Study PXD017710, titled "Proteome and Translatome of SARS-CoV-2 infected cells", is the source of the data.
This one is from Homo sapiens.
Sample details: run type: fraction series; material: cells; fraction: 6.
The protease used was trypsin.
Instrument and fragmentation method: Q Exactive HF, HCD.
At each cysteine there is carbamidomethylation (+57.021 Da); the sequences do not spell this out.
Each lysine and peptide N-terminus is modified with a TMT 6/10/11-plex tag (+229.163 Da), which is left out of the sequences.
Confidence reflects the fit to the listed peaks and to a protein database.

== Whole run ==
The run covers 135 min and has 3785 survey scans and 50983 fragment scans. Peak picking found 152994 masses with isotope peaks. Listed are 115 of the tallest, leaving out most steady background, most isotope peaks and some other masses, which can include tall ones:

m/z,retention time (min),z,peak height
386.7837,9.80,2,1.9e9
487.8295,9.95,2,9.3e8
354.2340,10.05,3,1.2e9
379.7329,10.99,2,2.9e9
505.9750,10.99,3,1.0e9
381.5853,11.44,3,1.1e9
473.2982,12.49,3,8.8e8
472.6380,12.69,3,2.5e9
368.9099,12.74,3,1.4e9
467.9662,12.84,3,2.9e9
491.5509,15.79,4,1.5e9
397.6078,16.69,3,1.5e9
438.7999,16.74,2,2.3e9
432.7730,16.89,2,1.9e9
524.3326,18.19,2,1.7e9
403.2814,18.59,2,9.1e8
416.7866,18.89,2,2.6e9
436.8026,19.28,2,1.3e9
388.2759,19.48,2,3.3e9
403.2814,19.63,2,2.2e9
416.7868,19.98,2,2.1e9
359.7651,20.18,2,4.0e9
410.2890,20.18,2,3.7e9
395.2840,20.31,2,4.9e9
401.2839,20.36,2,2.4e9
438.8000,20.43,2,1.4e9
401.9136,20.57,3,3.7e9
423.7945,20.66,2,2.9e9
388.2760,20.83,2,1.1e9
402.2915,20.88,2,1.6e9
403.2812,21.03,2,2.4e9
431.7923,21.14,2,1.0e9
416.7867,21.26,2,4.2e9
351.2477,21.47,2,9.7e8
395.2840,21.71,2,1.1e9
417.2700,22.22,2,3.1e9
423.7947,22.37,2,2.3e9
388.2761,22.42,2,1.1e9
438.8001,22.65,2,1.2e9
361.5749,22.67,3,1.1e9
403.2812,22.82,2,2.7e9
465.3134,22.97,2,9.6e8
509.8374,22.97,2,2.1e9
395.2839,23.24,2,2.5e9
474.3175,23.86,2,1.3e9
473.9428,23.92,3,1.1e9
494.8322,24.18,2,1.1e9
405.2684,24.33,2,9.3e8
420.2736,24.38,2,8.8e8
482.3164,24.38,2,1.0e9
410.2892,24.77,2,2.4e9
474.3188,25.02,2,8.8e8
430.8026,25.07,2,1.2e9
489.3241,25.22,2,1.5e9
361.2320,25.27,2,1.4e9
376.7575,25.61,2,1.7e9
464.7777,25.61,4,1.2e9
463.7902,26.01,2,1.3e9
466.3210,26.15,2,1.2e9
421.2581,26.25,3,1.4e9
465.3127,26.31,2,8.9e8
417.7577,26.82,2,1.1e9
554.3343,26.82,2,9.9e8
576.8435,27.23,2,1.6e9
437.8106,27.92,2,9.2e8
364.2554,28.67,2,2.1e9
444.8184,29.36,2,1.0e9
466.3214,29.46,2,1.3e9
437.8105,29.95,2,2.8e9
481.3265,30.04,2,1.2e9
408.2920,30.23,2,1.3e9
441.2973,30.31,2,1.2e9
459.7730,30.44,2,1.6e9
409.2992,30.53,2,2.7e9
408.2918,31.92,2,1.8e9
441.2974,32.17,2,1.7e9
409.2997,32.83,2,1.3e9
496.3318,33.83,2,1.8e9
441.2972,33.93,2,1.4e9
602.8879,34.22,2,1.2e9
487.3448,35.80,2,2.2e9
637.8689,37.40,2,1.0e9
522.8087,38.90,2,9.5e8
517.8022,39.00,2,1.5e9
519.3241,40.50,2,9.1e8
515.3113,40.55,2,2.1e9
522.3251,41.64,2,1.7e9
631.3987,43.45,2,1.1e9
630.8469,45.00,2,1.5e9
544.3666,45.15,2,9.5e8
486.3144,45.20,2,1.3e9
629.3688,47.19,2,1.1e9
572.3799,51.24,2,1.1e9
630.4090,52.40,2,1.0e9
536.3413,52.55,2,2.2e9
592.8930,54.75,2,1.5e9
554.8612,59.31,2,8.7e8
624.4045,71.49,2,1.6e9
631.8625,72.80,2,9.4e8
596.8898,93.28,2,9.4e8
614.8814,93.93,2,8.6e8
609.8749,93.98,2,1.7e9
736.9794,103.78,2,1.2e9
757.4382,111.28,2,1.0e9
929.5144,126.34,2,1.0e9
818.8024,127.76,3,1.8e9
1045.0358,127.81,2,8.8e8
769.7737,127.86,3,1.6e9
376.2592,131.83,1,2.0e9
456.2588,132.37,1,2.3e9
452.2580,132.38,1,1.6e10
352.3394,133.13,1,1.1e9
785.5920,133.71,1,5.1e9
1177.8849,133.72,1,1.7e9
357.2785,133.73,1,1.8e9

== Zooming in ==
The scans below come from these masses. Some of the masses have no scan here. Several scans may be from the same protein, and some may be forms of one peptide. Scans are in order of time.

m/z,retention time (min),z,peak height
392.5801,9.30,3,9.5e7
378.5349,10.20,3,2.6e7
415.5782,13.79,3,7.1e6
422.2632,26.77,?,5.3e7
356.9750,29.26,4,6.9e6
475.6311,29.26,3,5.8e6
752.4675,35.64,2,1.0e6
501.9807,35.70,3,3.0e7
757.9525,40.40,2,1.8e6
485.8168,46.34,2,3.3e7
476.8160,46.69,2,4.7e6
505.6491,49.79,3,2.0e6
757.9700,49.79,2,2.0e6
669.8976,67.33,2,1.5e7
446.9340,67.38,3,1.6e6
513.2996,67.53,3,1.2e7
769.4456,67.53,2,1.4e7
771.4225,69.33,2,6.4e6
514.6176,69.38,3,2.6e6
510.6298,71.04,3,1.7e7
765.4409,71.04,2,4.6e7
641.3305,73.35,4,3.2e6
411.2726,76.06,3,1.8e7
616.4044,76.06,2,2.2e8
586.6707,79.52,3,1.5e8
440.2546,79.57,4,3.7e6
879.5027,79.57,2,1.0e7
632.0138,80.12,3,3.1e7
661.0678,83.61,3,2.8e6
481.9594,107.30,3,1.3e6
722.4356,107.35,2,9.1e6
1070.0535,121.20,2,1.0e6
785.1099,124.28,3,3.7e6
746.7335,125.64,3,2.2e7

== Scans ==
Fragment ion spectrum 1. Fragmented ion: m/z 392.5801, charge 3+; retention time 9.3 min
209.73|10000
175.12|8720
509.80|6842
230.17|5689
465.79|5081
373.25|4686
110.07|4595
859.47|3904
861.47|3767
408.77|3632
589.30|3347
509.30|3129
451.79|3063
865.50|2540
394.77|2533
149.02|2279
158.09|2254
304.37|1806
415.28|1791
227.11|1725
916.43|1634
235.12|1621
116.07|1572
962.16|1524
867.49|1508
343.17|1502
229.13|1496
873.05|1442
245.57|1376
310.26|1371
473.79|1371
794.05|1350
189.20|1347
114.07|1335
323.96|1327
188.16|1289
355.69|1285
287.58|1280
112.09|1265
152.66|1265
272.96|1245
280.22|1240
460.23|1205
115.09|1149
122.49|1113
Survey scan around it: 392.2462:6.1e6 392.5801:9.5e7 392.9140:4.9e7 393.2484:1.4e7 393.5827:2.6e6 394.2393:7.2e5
Annotated peaks: no ion series assigned
Match: no reliable match

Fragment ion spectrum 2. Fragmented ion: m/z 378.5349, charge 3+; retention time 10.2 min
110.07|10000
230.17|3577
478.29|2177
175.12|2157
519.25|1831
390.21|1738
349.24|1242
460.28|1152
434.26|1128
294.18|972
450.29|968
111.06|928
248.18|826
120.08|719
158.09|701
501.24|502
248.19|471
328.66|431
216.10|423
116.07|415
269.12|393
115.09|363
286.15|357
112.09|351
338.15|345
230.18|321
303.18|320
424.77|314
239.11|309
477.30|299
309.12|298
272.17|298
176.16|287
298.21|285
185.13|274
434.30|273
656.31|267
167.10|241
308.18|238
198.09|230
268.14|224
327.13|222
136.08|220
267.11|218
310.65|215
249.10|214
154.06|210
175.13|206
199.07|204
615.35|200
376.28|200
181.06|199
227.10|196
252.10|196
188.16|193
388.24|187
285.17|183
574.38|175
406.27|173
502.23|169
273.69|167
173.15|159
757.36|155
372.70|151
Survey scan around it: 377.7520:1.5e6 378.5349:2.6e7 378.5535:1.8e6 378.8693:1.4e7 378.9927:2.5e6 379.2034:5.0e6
Annotated peaks: 175.12 is y1, 303.18 is y2, 390.21 is y3, 519.25 is y4, 656.31 is y5, 328.66 is y5^2, 757.36 is y6, 478.29 is b2, 615.35 is b3, 308.18 is b3^2, 372.70 is b4^2, 158.09 is y1-17, 286.15 is y2-17, 501.24 is y4-18, 502.23 is y4-17, 460.28 is b2-18, 349.24 is a1, 450.29 is a2, 198.09 is internal SQ-18, 216.10 is internal SQ, 239.11 is internal TH, 249.10 is internal HE-18, 267.11 is internal HE, 110.07 is imm H, 112.09 is imm R-17, 120.08 is imm F, 230.17 is whole tag
Match: FTHESQR
How sure: 99%

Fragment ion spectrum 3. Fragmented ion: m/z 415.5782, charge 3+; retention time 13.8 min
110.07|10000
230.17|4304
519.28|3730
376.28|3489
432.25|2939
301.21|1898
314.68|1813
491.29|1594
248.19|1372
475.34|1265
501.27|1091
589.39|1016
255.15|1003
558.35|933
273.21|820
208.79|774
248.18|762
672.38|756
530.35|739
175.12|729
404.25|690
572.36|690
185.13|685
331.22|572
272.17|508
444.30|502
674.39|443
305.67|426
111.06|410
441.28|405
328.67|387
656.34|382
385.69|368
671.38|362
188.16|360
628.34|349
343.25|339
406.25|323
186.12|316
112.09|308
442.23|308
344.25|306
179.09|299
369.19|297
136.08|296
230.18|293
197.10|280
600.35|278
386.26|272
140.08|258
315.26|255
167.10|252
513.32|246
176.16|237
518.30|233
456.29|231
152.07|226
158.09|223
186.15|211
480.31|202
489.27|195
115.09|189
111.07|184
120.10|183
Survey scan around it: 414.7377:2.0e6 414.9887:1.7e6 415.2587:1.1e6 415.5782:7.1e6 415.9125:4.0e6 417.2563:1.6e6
Annotated peaks: 376.28 is y1, 475.34 is y2, 589.39 is y3, 301.21 is b1, 432.25 is b2, 519.28 is b3, 656.34 is b4, 328.67 is b4^2, 385.69 is b5^2, 572.36 is y3-17, 501.27 is b3-18, 273.21 is a1, 404.25 is a2, 491.29 is a3, 628.34 is a4, 110.07 is imm H, 230.17 is whole tag
Match: AMSHNVK
How sure: 99%

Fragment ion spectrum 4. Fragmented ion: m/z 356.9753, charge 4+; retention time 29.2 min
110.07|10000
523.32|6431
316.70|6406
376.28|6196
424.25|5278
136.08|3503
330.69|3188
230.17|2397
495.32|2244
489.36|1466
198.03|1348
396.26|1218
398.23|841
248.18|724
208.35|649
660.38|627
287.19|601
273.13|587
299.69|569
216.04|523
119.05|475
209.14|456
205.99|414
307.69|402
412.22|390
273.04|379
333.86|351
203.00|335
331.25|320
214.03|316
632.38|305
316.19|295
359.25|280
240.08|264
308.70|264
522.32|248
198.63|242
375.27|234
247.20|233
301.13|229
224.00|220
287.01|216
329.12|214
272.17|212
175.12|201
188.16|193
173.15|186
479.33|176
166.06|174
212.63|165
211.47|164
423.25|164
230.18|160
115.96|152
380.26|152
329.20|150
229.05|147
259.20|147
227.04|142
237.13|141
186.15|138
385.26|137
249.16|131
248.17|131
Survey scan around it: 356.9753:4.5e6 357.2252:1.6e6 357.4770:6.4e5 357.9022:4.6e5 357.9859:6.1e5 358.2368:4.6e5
Annotated peaks: 376.28 is y1, 489.36 is y2, 287.19 is b1, 424.25 is b2, 212.63 is b2^2, 523.32 is b3, 660.38 is b4, 330.69 is b4^2, 412.22 is b5^2, 359.25 is y1-17, 259.20 is a1, 396.26 is a2, 495.32 is a3, 632.38 is a4, 209.14 is internal HV-28, 237.13 is internal HV, 273.13 is internal HY-28, 301.13 is internal HY, 110.07 is imm H, 136.08 is imm Y, 230.17 is whole tag
Match: GHVHYLIK
How sure: 99%

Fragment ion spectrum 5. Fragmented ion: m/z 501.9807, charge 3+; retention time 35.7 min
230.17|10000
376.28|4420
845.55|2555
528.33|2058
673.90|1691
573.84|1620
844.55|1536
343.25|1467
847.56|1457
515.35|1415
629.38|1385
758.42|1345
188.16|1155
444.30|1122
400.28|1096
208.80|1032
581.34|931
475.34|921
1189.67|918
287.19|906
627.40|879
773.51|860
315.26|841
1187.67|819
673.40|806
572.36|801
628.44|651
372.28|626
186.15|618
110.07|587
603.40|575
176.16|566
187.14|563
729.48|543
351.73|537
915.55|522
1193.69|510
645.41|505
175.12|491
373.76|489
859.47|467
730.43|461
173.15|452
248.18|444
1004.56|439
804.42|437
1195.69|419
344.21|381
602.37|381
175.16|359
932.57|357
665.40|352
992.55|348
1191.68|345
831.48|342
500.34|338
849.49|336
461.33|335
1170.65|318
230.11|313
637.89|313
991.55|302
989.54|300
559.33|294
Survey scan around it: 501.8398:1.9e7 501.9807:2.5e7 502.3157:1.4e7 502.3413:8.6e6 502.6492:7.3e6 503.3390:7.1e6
Annotated peaks: 376.28 is y1, 373.76 is y4^2, 932.57 is y6, 581.34 is y8^2, 343.25 is b1, 444.30 is b2, 572.36 is b3, 629.38 is b4, 758.42 is b5, 859.47 is b6, 515.35 is y2-17, 628.44 is y3-17, 729.48 is y4-17, 915.55 is y6-17, 315.26 is a1, 730.43 is a5, 831.48 is a6, 230.17 is whole tag
Match: LTQGETLRK
How sure: 99%

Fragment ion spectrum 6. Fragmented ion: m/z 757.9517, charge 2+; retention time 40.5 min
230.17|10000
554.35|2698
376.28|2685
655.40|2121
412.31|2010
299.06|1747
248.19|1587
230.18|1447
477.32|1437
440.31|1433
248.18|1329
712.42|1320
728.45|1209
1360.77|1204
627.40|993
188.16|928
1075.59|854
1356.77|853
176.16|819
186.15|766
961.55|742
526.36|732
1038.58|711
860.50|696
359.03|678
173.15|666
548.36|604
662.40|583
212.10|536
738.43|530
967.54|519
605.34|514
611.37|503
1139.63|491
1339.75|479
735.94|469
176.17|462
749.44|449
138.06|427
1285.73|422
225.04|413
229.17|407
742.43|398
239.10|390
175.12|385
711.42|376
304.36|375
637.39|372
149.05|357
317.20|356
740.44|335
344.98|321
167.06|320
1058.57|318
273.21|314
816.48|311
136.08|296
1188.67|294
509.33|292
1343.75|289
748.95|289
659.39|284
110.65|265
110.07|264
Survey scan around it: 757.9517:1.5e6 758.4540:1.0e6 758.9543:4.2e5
Annotated peaks: 376.28 is y1, 477.32 is y2, 548.36 is y3, 662.40 is y4, 860.50 is y6, 961.55 is y7, 1075.59 is y8, 1188.67 is y9, 440.31 is b2, 554.35 is b3, 655.40 is b4, 967.54 is b7, 1038.58 is b8, 1139.63 is b9, 742.43 is y5-17, 1058.57 is y8-17, 637.39 is b4-18, 738.43 is b5-18, 412.31 is a2, 526.36 is a3, 627.40 is a4, 748.95 is precursor-18^2, 749.44 is precursor-17^2, 230.17 is whole tag
Match: PLNTTPNATK
How sure: 99%

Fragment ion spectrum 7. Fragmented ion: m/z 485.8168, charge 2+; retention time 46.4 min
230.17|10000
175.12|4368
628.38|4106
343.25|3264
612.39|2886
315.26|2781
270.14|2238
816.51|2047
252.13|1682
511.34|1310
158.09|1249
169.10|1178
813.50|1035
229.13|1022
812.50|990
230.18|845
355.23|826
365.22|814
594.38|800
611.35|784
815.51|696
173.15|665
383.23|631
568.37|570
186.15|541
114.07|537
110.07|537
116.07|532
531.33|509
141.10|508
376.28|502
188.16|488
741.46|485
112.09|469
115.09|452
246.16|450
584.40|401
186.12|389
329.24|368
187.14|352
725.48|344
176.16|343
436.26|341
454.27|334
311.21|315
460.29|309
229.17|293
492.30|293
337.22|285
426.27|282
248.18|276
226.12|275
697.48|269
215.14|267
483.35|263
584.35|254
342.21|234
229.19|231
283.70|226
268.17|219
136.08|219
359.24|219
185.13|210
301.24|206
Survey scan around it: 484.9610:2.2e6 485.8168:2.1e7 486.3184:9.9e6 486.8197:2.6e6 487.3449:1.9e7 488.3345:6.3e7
Annotated peaks: 175.12 is y1, 246.16 is y2, 359.24 is y3, 460.29 is y4, 531.33 is y5, 628.38 is y6, 343.25 is b1, 511.34 is b3, 612.39 is b4, 725.48 is b5, 158.09 is y1-17, 229.13 is y2-17, 342.21 is y3-17, 611.35 is y6-17, 594.38 is b4-18, 315.26 is a1, 483.35 is a3, 584.40 is a4, 697.48 is a5, 141.10 is internal PA-28, 169.10 is internal PA, 185.13 is internal IA, 187.14 is internal TI-28, 215.14 is internal TI, 252.13 is internal PAT-18, 270.14 is internal PAT, 383.23 is internal PATI, 454.27 is internal PATIA, 112.09 is imm R-17, 230.17 is whole tag
Match: LPATIAR
How sure: 99%

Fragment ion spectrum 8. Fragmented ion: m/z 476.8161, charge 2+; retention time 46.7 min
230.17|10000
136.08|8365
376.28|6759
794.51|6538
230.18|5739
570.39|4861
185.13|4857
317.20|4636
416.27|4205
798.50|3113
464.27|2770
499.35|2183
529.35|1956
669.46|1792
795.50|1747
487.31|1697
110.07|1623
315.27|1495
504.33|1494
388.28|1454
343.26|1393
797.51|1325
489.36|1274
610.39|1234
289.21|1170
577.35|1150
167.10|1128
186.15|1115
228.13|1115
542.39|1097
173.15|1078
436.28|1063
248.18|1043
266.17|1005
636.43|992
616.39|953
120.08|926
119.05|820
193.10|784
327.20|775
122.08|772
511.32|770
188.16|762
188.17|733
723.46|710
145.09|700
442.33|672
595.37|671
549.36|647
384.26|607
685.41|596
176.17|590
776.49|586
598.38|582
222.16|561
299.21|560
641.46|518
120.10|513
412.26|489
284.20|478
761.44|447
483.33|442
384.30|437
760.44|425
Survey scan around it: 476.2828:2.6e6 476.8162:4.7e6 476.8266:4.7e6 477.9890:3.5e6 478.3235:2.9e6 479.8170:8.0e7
Annotated peaks: no ion series assigned
Match: no reliable match

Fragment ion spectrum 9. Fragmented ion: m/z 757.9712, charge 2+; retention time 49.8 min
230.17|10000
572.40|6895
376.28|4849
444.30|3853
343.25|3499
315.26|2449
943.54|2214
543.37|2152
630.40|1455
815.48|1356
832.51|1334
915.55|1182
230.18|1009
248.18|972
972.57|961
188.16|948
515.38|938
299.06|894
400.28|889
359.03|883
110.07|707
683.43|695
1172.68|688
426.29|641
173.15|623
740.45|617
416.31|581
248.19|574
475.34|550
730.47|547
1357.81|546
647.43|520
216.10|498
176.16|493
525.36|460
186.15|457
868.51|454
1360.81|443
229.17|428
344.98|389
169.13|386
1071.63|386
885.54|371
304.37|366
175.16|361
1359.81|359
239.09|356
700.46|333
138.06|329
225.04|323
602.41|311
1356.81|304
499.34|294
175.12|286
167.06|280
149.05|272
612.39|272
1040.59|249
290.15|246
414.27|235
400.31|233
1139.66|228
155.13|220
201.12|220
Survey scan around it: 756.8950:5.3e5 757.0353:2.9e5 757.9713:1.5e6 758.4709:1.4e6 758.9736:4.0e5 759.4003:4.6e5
Annotated peaks: 376.28 is y1, 475.34 is y2, 572.40 is y3, 700.46 is y4, 885.54 is y6, 972.57 is y7, 1071.63 is y8, 1172.68 is y9, 343.25 is b1, 444.30 is b2, 543.37 is b3, 630.40 is b4, 815.48 is b6, 943.54 is b7, 1040.59 is b8, 1139.66 is b9, 683.43 is y4-17, 868.51 is y6-17, 426.29 is b2-18, 525.36 is b3-18, 612.39 is b4-18, 740.45 is b5-18, 315.26 is a1, 416.31 is a2, 515.38 is a3, 602.41 is a4, 915.55 is a7, 201.12 is internal TV, 216.10 is internal SQ, 230.17 is whole tag
Match: LTVSQGQPVK
How sure: 99%

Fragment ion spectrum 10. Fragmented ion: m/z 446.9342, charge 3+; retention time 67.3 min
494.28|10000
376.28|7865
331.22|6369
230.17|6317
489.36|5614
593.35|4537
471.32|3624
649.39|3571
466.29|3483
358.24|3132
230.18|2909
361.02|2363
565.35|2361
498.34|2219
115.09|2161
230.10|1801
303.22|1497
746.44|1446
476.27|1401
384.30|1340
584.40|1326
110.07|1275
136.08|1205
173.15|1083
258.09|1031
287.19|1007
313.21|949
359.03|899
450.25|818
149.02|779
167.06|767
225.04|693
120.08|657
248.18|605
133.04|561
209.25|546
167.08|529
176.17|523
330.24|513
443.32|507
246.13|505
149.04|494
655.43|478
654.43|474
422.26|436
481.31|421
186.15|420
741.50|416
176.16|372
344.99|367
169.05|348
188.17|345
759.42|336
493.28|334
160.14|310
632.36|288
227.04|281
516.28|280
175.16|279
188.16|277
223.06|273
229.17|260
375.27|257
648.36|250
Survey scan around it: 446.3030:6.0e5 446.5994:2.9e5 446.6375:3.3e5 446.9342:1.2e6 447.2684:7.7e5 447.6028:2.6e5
Annotated peaks: 376.28 is y1, 489.36 is y2, 649.39 is y3, 746.44 is y4, 331.22 is b1, 494.28 is b2, 593.35 is b3, 632.36 is y3-17, 476.27 is b2-18, 303.22 is a1, 466.29 is a2, 565.35 is a3, 230.10 is internal PC-28, 258.09 is internal PC, 133.04 is imm C(cam), 136.08 is imm Y, 230.17 is whole tag
Match: TYVPCLK
How sure: 99%

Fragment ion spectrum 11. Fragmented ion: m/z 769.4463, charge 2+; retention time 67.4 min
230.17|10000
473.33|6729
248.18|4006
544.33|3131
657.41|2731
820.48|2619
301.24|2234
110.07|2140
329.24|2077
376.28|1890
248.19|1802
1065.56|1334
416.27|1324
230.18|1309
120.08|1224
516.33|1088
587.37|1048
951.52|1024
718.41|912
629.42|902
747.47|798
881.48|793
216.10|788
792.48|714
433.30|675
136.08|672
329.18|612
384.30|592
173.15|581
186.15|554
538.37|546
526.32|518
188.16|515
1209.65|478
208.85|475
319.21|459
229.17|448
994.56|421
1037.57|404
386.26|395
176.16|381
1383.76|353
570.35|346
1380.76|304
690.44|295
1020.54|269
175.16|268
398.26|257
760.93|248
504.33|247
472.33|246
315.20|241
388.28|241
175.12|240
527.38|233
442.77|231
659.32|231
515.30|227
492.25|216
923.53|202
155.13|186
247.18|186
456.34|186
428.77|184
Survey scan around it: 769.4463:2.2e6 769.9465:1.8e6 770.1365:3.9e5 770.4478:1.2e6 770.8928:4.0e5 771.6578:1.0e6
Annotated peaks: 376.28 is y1, 473.33 is y2, 587.37 is y3, 718.41 is y4, 881.48 is y5, 994.56 is y6, 1209.65 is y8, 329.24 is b1, 416.27 is b2, 544.33 is b3, 657.41 is b4, 820.48 is b5, 951.52 is b6, 1065.56 is b7, 570.35 is y3-17, 398.26 is b2-18, 526.32 is b3-18, 301.24 is a1, 388.28 is a2, 516.33 is a3, 629.42 is a4, 792.48 is a5, 923.53 is a6, 1037.57 is a7, 760.93 is precursor-17^2, 216.10 is internal SQ, 329.18 is internal SQL, 492.25 is internal SQLY, 136.08 is imm Y, 230.17 is whole tag
Match: VSQLYMNPK
How sure: 99%

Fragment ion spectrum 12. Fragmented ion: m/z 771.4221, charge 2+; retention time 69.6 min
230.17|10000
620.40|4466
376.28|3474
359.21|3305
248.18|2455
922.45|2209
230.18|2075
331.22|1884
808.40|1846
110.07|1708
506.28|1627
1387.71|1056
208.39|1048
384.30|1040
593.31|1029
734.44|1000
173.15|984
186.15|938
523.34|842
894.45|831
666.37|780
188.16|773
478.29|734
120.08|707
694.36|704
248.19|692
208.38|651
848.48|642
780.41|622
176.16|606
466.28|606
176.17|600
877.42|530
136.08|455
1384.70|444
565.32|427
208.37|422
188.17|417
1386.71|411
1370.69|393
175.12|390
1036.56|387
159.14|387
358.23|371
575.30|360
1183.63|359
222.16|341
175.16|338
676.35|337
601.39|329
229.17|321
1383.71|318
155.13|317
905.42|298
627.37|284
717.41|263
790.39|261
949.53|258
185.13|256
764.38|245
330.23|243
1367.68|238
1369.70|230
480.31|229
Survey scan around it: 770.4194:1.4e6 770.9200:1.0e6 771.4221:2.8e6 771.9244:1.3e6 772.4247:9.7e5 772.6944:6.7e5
Annotated peaks: 376.28 is y1, 523.34 is y2, 620.40 is y3, 734.44 is y4, 848.48 is y5, 949.53 is y6, 1036.56 is y7, 1183.63 is y8, 359.21 is b1, 506.28 is b2, 593.31 is b3, 694.36 is b4, 808.40 is b5, 922.45 is b6, 717.41 is y4-17, 575.30 is b3-18, 676.35 is b4-18, 790.39 is b5-18, 905.42 is b6-17, 331.22 is a1, 478.29 is a2, 565.32 is a3, 666.37 is a4, 780.41 is a5, 894.45 is a6, 120.08 is imm F, 230.17 is whole tag
Match: EFSTNNPFK
How sure: 99%

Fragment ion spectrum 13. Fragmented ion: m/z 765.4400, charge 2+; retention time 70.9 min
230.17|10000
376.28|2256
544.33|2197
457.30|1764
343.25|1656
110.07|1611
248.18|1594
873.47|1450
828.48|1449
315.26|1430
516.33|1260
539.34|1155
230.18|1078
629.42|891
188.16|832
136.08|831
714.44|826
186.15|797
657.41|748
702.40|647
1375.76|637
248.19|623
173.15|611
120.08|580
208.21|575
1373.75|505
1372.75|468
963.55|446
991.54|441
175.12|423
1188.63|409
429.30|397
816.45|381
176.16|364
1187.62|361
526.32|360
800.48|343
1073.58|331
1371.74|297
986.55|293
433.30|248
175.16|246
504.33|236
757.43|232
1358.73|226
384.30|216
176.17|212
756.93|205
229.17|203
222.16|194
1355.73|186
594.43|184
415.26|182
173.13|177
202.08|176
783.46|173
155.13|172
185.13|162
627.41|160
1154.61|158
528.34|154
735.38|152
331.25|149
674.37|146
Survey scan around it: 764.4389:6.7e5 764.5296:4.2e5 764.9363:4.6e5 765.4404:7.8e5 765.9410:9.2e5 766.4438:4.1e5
Annotated peaks: 376.28 is y1, 539.34 is y2, 702.40 is y3, 816.45 is y4, 873.47 is y5, 986.55 is y6, 1073.58 is y7, 1187.62 is y8, 343.25 is b1, 457.30 is b2, 544.33 is b3, 657.41 is b4, 714.44 is b5, 828.48 is b6, 991.54 is b7, 1154.61 is b8, 526.32 is b3-18, 315.26 is a1, 429.30 is a2, 516.33 is a3, 629.42 is a4, 800.48 is a6, 963.55 is a7, 756.93 is precursor-17^2, 202.08 is internal NS, 136.08 is imm Y, 230.17 is whole tag, 757.43 is precursor-17^2+i, 1188.63 is y8+i
Match: LNSIGNYYK
How sure: 99%

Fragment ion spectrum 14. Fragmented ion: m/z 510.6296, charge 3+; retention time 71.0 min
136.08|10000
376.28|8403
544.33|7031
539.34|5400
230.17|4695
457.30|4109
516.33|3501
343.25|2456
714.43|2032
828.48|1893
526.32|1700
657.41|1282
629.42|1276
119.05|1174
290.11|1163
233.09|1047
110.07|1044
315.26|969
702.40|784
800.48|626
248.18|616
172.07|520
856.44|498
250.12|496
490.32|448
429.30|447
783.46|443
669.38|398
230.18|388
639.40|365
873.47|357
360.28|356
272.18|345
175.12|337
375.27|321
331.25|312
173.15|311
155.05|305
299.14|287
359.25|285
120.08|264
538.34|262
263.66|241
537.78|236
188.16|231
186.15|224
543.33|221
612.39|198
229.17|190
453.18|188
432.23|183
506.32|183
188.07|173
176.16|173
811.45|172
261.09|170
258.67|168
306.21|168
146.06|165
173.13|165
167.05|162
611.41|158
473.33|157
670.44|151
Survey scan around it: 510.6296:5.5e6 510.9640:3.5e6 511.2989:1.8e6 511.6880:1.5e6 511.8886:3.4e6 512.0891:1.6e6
The same neutral mass as scan 13, at another charge and at about the same time. The peaks in common include that scan's b3, b4, b5, b6, y1, y2, y3 and y5.
Annotated peaks: 376.28 is y1, 539.34 is y2, 702.40 is y3, 873.47 is y5, 343.25 is b1, 457.30 is b2, 544.33 is b3, 657.41 is b4, 714.43 is b5, 828.48 is b6, 359.25 is y1-17, 856.44 is y5-17, 526.32 is b3-18, 639.40 is b4-18, 811.45 is b6-17, 315.26 is a1, 429.30 is a2, 516.33 is a3, 629.42 is a4, 800.48 is a6, 172.07 is internal GN, 136.08 is imm Y, 230.17 is whole tag
Match: LNSIGNYYK
How sure: 99%

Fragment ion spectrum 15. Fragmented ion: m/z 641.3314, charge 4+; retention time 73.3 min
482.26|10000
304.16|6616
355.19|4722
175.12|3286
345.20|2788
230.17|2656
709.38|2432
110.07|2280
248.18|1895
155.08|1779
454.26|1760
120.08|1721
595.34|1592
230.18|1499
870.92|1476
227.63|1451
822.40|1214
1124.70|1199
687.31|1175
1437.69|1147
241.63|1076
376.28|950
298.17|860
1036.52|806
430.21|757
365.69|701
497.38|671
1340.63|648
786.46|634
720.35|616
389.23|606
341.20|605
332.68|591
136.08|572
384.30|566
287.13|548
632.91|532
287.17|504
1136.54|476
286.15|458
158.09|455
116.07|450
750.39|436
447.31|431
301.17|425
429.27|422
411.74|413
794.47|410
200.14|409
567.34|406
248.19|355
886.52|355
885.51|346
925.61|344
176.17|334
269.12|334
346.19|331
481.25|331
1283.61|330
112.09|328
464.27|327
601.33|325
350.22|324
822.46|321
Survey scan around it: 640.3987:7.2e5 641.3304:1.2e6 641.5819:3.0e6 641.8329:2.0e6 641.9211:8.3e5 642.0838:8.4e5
Annotated peaks: 175.12 is y1, 304.16 is y2, 687.31 is y6, 720.35 is y13^2, 822.40 is y15^2, 870.92 is y16^2, 345.20 is b1, 482.26 is b2, 241.63 is b2^2, 595.34 is b3, 298.17 is b3^2, 709.38 is b4, 355.19 is b4^2, 822.46 is b5, 411.74 is b5^2, 158.09 is y1-17, 286.15 is y2-18, 287.13 is y2-17, 1036.52 is y9-17, 346.19 is b4-18^2, 454.26 is a2, 567.34 is a3, 794.47 is a5, 155.08 is internal PG, 269.12 is internal GPN, 110.07 is imm H, 112.09 is imm R-17, 120.08 is imm F, 230.17 is whole tag
Match: DHINLPGFSGQNPLRGPNDER
How sure: 99%

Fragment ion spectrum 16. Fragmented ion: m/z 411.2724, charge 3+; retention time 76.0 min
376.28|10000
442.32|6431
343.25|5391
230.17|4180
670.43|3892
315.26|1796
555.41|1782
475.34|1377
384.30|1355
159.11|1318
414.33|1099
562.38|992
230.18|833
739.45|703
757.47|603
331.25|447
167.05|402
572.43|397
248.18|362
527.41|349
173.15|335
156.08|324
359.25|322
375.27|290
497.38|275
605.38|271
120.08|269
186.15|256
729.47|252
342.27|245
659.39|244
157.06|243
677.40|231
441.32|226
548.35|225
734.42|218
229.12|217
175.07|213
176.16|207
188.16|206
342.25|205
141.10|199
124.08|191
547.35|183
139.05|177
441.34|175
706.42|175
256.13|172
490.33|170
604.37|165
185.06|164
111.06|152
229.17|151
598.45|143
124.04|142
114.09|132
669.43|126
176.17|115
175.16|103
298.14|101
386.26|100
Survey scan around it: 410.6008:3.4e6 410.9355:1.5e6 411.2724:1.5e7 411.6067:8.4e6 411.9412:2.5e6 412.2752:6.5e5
Annotated peaks: 376.28 is y1, 475.34 is y2, 562.38 is y3, 677.40 is y4, 343.25 is b1, 442.32 is b2, 555.41 is b3, 670.43 is b4, 757.47 is b5, 359.25 is y1-17, 659.39 is y4-18, 739.45 is b5-18, 315.26 is a1, 414.33 is a2, 527.41 is a3, 729.47 is a5, 229.12 is internal LD, 230.17 is whole tag
Match: LVLDSVK
How sure: 98%

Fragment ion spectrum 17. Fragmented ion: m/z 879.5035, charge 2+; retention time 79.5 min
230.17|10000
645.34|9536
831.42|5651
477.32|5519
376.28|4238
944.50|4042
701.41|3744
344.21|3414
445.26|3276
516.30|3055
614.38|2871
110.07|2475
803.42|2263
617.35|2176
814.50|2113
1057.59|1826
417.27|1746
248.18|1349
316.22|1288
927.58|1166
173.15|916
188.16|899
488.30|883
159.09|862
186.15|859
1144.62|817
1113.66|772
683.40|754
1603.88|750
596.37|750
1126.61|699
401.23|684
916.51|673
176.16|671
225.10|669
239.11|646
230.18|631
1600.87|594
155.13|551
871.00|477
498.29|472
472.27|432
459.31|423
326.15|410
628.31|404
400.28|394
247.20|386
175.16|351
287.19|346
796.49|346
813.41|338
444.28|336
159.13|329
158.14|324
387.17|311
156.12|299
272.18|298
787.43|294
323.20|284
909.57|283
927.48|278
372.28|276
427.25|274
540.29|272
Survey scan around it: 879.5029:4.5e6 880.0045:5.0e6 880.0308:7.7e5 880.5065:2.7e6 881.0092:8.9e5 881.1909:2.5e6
Annotated peaks: 376.28 is y1, 477.32 is y2, 614.38 is y3, 701.41 is y4, 814.50 is y5, 927.58 is y6, 1113.66 is y7, 344.21 is b1, 445.26 is b2, 516.30 is b3, 645.34 is b4, 831.42 is b5, 944.50 is b6, 1057.59 is b7, 1144.62 is b8, 459.31 is y2-18, 596.37 is y3-18, 683.40 is y4-18, 796.49 is y5-18, 909.57 is y6-18, 427.25 is b2-18, 498.29 is b3-18, 628.31 is b4-17, 813.41 is b5-18, 927.48 is b6-17, 1126.61 is b8-18, 316.22 is a1, 417.27 is a2, 488.30 is a3, 617.35 is a4, 803.42 is a5, 916.51 is a6, 871.00 is precursor-17^2, 225.10 is internal SH, 239.11 is internal HT, 326.15 is internal SHT, 387.17 is internal AEW, 110.07 is imm H, 159.09 is imm W, 230.17 is whole tag
Match: NTAEWLLSHTK
How sure: 99%

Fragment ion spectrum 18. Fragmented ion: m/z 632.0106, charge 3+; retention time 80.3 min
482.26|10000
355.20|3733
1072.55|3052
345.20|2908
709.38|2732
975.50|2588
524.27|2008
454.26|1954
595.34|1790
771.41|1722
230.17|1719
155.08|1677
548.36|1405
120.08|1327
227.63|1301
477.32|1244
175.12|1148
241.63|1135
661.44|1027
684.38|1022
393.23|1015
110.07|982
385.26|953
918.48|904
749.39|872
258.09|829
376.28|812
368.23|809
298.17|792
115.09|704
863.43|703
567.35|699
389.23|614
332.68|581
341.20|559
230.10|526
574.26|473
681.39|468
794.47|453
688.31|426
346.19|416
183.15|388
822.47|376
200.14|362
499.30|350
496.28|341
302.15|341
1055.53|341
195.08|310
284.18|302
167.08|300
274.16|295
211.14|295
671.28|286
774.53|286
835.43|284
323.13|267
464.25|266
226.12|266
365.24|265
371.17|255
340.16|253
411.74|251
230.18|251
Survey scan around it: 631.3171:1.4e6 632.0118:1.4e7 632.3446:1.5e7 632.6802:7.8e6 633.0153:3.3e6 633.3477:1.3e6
Against scan 15, the neutral mass is about 668.29 Da lighter. The peaks in common include scan 15's b2^2, b3, b3^2, b4, b4^2, b5, b5^2 and y1.
Annotated peaks: 175.12 is y1, 385.26 is y3, 499.30 is y4, 684.38 is y6, 771.41 is y7, 918.48 is y8, 975.50 is y9, 1072.55 is y10, 345.20 is b1, 482.26 is b2, 241.63 is b2^2, 595.34 is b3, 298.17 is b3^2, 709.38 is b4, 355.20 is b4^2, 822.47 is b5, 411.74 is b5^2, 368.23 is y3-17, 1055.53 is y10-17, 464.25 is b2-18, 346.19 is b4-18^2, 454.26 is a2, 567.35 is a3, 681.39 is a4, 794.47 is a5, 155.08 is internal PG, 183.15 is internal LP-28, 211.14 is internal LP, 302.15 is internal PGF, 340.16 is internal QNP, 574.26 is internal PGFSGQ, 110.07 is imm H, 120.08 is imm F, 230.17 is whole tag
Match: DHINLPGFSGQNPLR
How sure: 99%
Probable second peptide in the scan: YMPQNPCIIATK (3+, m/z 632.02): 376.28 is y1, 477.32 is y2, 524.27 is b2, 548.36 is y3, 661.44 is y4, 749.39 is b4, 774.53 is y5, 863.43 is b5

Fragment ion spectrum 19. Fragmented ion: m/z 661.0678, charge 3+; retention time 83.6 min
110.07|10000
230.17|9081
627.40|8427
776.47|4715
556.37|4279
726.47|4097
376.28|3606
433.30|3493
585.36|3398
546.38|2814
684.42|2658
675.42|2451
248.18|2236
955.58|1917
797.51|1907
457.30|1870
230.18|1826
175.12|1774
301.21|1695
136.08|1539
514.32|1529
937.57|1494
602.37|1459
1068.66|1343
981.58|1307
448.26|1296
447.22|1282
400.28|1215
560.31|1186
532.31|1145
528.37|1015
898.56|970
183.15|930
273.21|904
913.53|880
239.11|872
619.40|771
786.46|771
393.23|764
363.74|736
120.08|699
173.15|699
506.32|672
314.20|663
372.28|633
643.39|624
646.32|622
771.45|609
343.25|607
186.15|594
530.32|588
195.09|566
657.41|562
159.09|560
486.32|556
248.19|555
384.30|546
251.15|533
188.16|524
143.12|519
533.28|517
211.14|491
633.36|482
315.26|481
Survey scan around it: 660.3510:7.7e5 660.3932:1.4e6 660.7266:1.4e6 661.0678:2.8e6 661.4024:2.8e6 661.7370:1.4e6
Annotated peaks: 376.28 is y1, 433.30 is y2, 546.38 is y3, 675.42 is y4, 776.47 is y5, 913.53 is y6, 301.21 is b1, 400.28 is b2, 457.30 is b3, 556.37 is b4, 627.40 is b5, 726.47 is b6, 797.51 is b7, 898.56 is b8, 955.58 is b9, 1068.66 is b10, 528.37 is y3-18, 657.41 is y4-18, 448.26 is y6-18^2, 937.57 is b9-18, 273.21 is a1, 372.28 is a2, 239.11 is internal HT, 251.15 is internal LH, 110.07 is imm H, 230.17 is whole tag
Match: AVGVAVATGLHTELGK
How sure: 99%

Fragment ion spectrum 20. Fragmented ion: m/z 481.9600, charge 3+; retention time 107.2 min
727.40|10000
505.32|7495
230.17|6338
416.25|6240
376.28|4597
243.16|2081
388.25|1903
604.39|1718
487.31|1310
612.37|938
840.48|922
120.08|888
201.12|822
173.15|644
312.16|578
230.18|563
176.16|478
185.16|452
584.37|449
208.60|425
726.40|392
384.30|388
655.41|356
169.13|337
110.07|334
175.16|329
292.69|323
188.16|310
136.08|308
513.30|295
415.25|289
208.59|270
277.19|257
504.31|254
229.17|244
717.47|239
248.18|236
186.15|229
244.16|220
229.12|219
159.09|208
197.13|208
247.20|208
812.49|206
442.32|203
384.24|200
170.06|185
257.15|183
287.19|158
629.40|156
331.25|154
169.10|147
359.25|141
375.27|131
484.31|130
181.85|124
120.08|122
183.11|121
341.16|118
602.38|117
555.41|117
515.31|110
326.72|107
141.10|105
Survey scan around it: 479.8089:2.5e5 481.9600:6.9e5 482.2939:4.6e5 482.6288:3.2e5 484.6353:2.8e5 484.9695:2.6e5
Annotated peaks: 376.28 is y1, 505.32 is y2, 604.39 is y3, 717.47 is y4, 416.25 is b1, 513.30 is b2, 612.37 is b3, 727.40 is b4, 840.48 is b5, 359.25 is y1-17, 487.31 is y2-18, 244.16 is y2-18^2, 388.25 is a1, 584.37 is a3, 812.49 is a5, 169.13 is internal PV-28, 197.13 is internal PV, 201.12 is internal DL-28, 229.12 is internal DL, 312.16 is internal PVD, 159.09 is imm W, 230.17 is whole tag
Match: WPVDLVEK
How sure: 99%

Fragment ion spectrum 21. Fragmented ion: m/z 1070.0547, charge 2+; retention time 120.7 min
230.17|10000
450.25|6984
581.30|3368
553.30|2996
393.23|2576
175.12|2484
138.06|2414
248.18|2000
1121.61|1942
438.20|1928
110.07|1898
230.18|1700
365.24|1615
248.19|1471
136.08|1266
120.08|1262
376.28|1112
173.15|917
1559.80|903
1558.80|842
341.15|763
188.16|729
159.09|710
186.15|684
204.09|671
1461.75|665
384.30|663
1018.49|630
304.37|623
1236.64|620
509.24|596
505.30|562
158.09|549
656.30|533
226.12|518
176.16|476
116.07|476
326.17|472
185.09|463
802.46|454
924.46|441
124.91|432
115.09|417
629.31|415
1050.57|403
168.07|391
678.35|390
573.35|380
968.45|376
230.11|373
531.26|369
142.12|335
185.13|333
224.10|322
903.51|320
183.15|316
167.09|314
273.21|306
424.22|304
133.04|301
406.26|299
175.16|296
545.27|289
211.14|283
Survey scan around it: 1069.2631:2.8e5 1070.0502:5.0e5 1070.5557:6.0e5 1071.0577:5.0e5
Annotated peaks: 175.12 is y1, 573.35 is y4, 802.46 is y6, 903.51 is y7, 1050.57 is y8, 1121.61 is y9, 1236.64 is y10, 1461.75 is y12, 1558.80 is y13, 393.23 is b1, 450.25 is b2, 581.30 is b3, 678.35 is b4, 1018.49 is b7, 158.09 is y1-17, 365.24 is a1, 553.30 is a3, 226.12 is internal PQ, 230.11 is internal TQ, 341.15 is internal PQD, 438.20 is internal PPQD, 509.24 is internal PPQDA, 656.30 is internal PPQDAF, 120.08 is imm F, 136.08 is imm Y, 159.09 is imm W, 230.17 is whole tag, 1559.80 is y13+i
Match: YGMPPQDAFTTQWLVR
How sure: 99%

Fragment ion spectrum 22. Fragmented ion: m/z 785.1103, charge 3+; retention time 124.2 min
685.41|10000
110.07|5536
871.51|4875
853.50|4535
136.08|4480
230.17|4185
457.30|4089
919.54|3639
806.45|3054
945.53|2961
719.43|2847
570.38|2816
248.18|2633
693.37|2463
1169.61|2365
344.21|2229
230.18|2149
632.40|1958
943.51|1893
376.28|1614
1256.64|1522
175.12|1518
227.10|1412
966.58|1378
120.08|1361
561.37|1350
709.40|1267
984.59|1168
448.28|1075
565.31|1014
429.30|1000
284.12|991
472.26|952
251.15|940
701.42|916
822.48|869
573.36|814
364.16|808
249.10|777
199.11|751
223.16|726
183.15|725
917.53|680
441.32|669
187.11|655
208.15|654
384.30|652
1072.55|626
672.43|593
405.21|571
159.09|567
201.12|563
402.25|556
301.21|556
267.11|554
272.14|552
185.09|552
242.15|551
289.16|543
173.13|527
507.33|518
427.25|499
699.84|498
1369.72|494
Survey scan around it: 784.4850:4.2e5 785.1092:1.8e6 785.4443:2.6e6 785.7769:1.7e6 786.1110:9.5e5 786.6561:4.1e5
Annotated peaks: 175.12 is y1, 289.16 is y2, 402.25 is y3, 565.31 is y4, 693.37 is y5, 806.45 is y6, 943.51 is y7, 472.26 is y7^2, 1072.55 is y8, 1169.61 is y9, 1256.64 is y10, 1369.72 is y11, 344.21 is b1, 457.30 is b2, 570.38 is b3, 685.41 is b4, 871.51 is b6, 984.59 is b7, 272.14 is y2-17, 853.50 is b6-18, 966.58 is b7-18, 429.30 is a2, 173.13 is internal SL-28, 185.09 is internal SP, 187.11 is internal VS, 199.11 is internal PE-28, 201.12 is internal SL, 223.16 is internal HL-28, 227.10 is internal PE, 242.15 is internal LQ, 249.10 is internal EH-18, 251.15 is internal HL, 267.11 is internal EH, 364.16 is internal PEH, 405.21 is internal LQY, 110.07 is imm H, 136.08 is imm Y, 230.17 is whole tag
Match: NLIDVSLLSPEHLQYLNR
How sure: 99%

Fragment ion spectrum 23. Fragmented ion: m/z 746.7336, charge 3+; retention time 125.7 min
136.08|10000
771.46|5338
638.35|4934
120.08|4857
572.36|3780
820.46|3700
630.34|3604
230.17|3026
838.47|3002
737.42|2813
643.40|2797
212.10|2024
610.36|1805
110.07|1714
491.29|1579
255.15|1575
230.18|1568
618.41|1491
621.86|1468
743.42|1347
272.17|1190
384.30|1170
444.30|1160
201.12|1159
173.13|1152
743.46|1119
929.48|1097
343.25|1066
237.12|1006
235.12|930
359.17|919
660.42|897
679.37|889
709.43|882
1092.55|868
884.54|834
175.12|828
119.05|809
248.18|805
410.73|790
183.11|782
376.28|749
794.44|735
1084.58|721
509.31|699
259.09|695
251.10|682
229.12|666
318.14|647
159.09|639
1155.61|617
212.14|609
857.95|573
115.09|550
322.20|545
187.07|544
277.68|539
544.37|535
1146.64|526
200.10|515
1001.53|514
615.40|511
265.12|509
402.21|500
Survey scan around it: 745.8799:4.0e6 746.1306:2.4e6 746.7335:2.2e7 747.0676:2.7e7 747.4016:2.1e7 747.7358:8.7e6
Annotated peaks: 175.12 is y1, 272.17 is y2, 630.34 is y5, 743.42 is y6, 929.48 is y8, 1092.55 is y9, 343.25 is b1, 444.30 is b2, 572.36 is b3, 643.40 is b4, 771.46 is b5, 884.54 is b6, 1146.64 is b8, 255.15 is y2-17, 402.21 is y3-17, 544.37 is a3, 615.40 is a4, 743.46 is a5, 187.07 is internal GE, 200.10 is internal QA, 212.10 is internal PN, 359.17 is internal PNF, 120.08 is imm F, 136.08 is imm Y, 230.17 is whole tag
Match: LTQAQIFDYGEIPNFPR
How sure: 99%

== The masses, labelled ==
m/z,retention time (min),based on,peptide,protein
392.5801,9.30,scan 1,unknown,-
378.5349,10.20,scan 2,FTHESQR,DHCR24
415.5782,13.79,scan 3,AMSHNVK,POP1
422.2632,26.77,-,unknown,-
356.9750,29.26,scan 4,GHVHYLIK,CHD4
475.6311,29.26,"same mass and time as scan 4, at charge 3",GHVHYLIK,CHD4
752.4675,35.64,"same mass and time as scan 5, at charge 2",LTQGETLRK,DHCR24
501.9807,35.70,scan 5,LTQGETLRK,DHCR24
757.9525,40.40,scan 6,PLNTTPNATK,PPP1R10
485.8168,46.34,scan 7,LPATIAR,CHD4
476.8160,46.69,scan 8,unknown,-
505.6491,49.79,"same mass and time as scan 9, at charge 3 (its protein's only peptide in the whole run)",LTVSQGQPVK,TYRO3 (rests on one peptide)
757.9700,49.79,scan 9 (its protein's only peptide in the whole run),LTVSQGQPVK,TYRO3 (rests on one peptide)
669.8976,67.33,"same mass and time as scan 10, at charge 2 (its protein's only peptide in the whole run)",TYVPCLK,MRPL24 (rests on one peptide)
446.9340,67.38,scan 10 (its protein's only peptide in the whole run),TYVPCLK,MRPL24 (rests on one peptide)
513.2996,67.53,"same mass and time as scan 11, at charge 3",VSQLYMNPK,PYGL
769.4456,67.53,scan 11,VSQLYMNPK,PYGL
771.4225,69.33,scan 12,EFSTNNPFK,CHD4
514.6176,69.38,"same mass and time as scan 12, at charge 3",EFSTNNPFK,CHD4
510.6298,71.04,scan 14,LNSIGNYYK,DHCR24
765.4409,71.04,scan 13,LNSIGNYYK,DHCR24
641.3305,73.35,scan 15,DHINLPGFSGQNPLRGPNDER,PNP
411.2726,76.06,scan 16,LVLDSVK,TBCA
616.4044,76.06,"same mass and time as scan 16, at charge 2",LVLDSVK,TBCA
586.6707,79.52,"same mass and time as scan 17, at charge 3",NTAEWLLSHTK,PNP
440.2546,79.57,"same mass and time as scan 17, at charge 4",NTAEWLLSHTK,PNP
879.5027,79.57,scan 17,NTAEWLLSHTK,PNP
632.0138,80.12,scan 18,DHINLPGFSGQNPLR,PNP
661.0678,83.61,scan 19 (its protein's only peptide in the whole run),AVGVAVATGLHTELGK,ATP2A3 (rests on one peptide)
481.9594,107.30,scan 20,WPVDLVEK,PYGL
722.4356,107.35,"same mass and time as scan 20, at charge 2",WPVDLVEK,PYGL
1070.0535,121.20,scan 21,YGMPPQDAFTTQWLVR,CHD4
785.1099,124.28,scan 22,NLIDVSLLSPEHLQYLNR,XPNPEP2
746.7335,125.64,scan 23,LTQAQIFDYGEIPNFPR,PNP

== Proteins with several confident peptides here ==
- Scans 2, 5, 13 and 14: 3 peptides of Delta(24)-sterol reductase (DHCR24, Q15392). These scans cover residues 255-261, 293-301 and 368-376 of its 516 residues.
- Scans 4, 7, 12 and 21: 4 peptides of Chromodomain-helicase-DNA-binding protein 4 (CHD4, Q14839). These scans cover residues 211-219, 636-643, 1431-1446 and 1871-1877 of its 1912 residues.
- Scans 11 and 20: 2 peptides of Glycogen phosphorylase, liver form (PYGL, P06737). These scans cover residues 388-395 and 788-796 of its 847 residues.
- Scans 15, 17, 18 and 23: 4 peptides of Purine nucleoside phosphorylase (PNP, P00491). These scans cover residues 12-22, 42-58 and 134-154 of its 289 residues.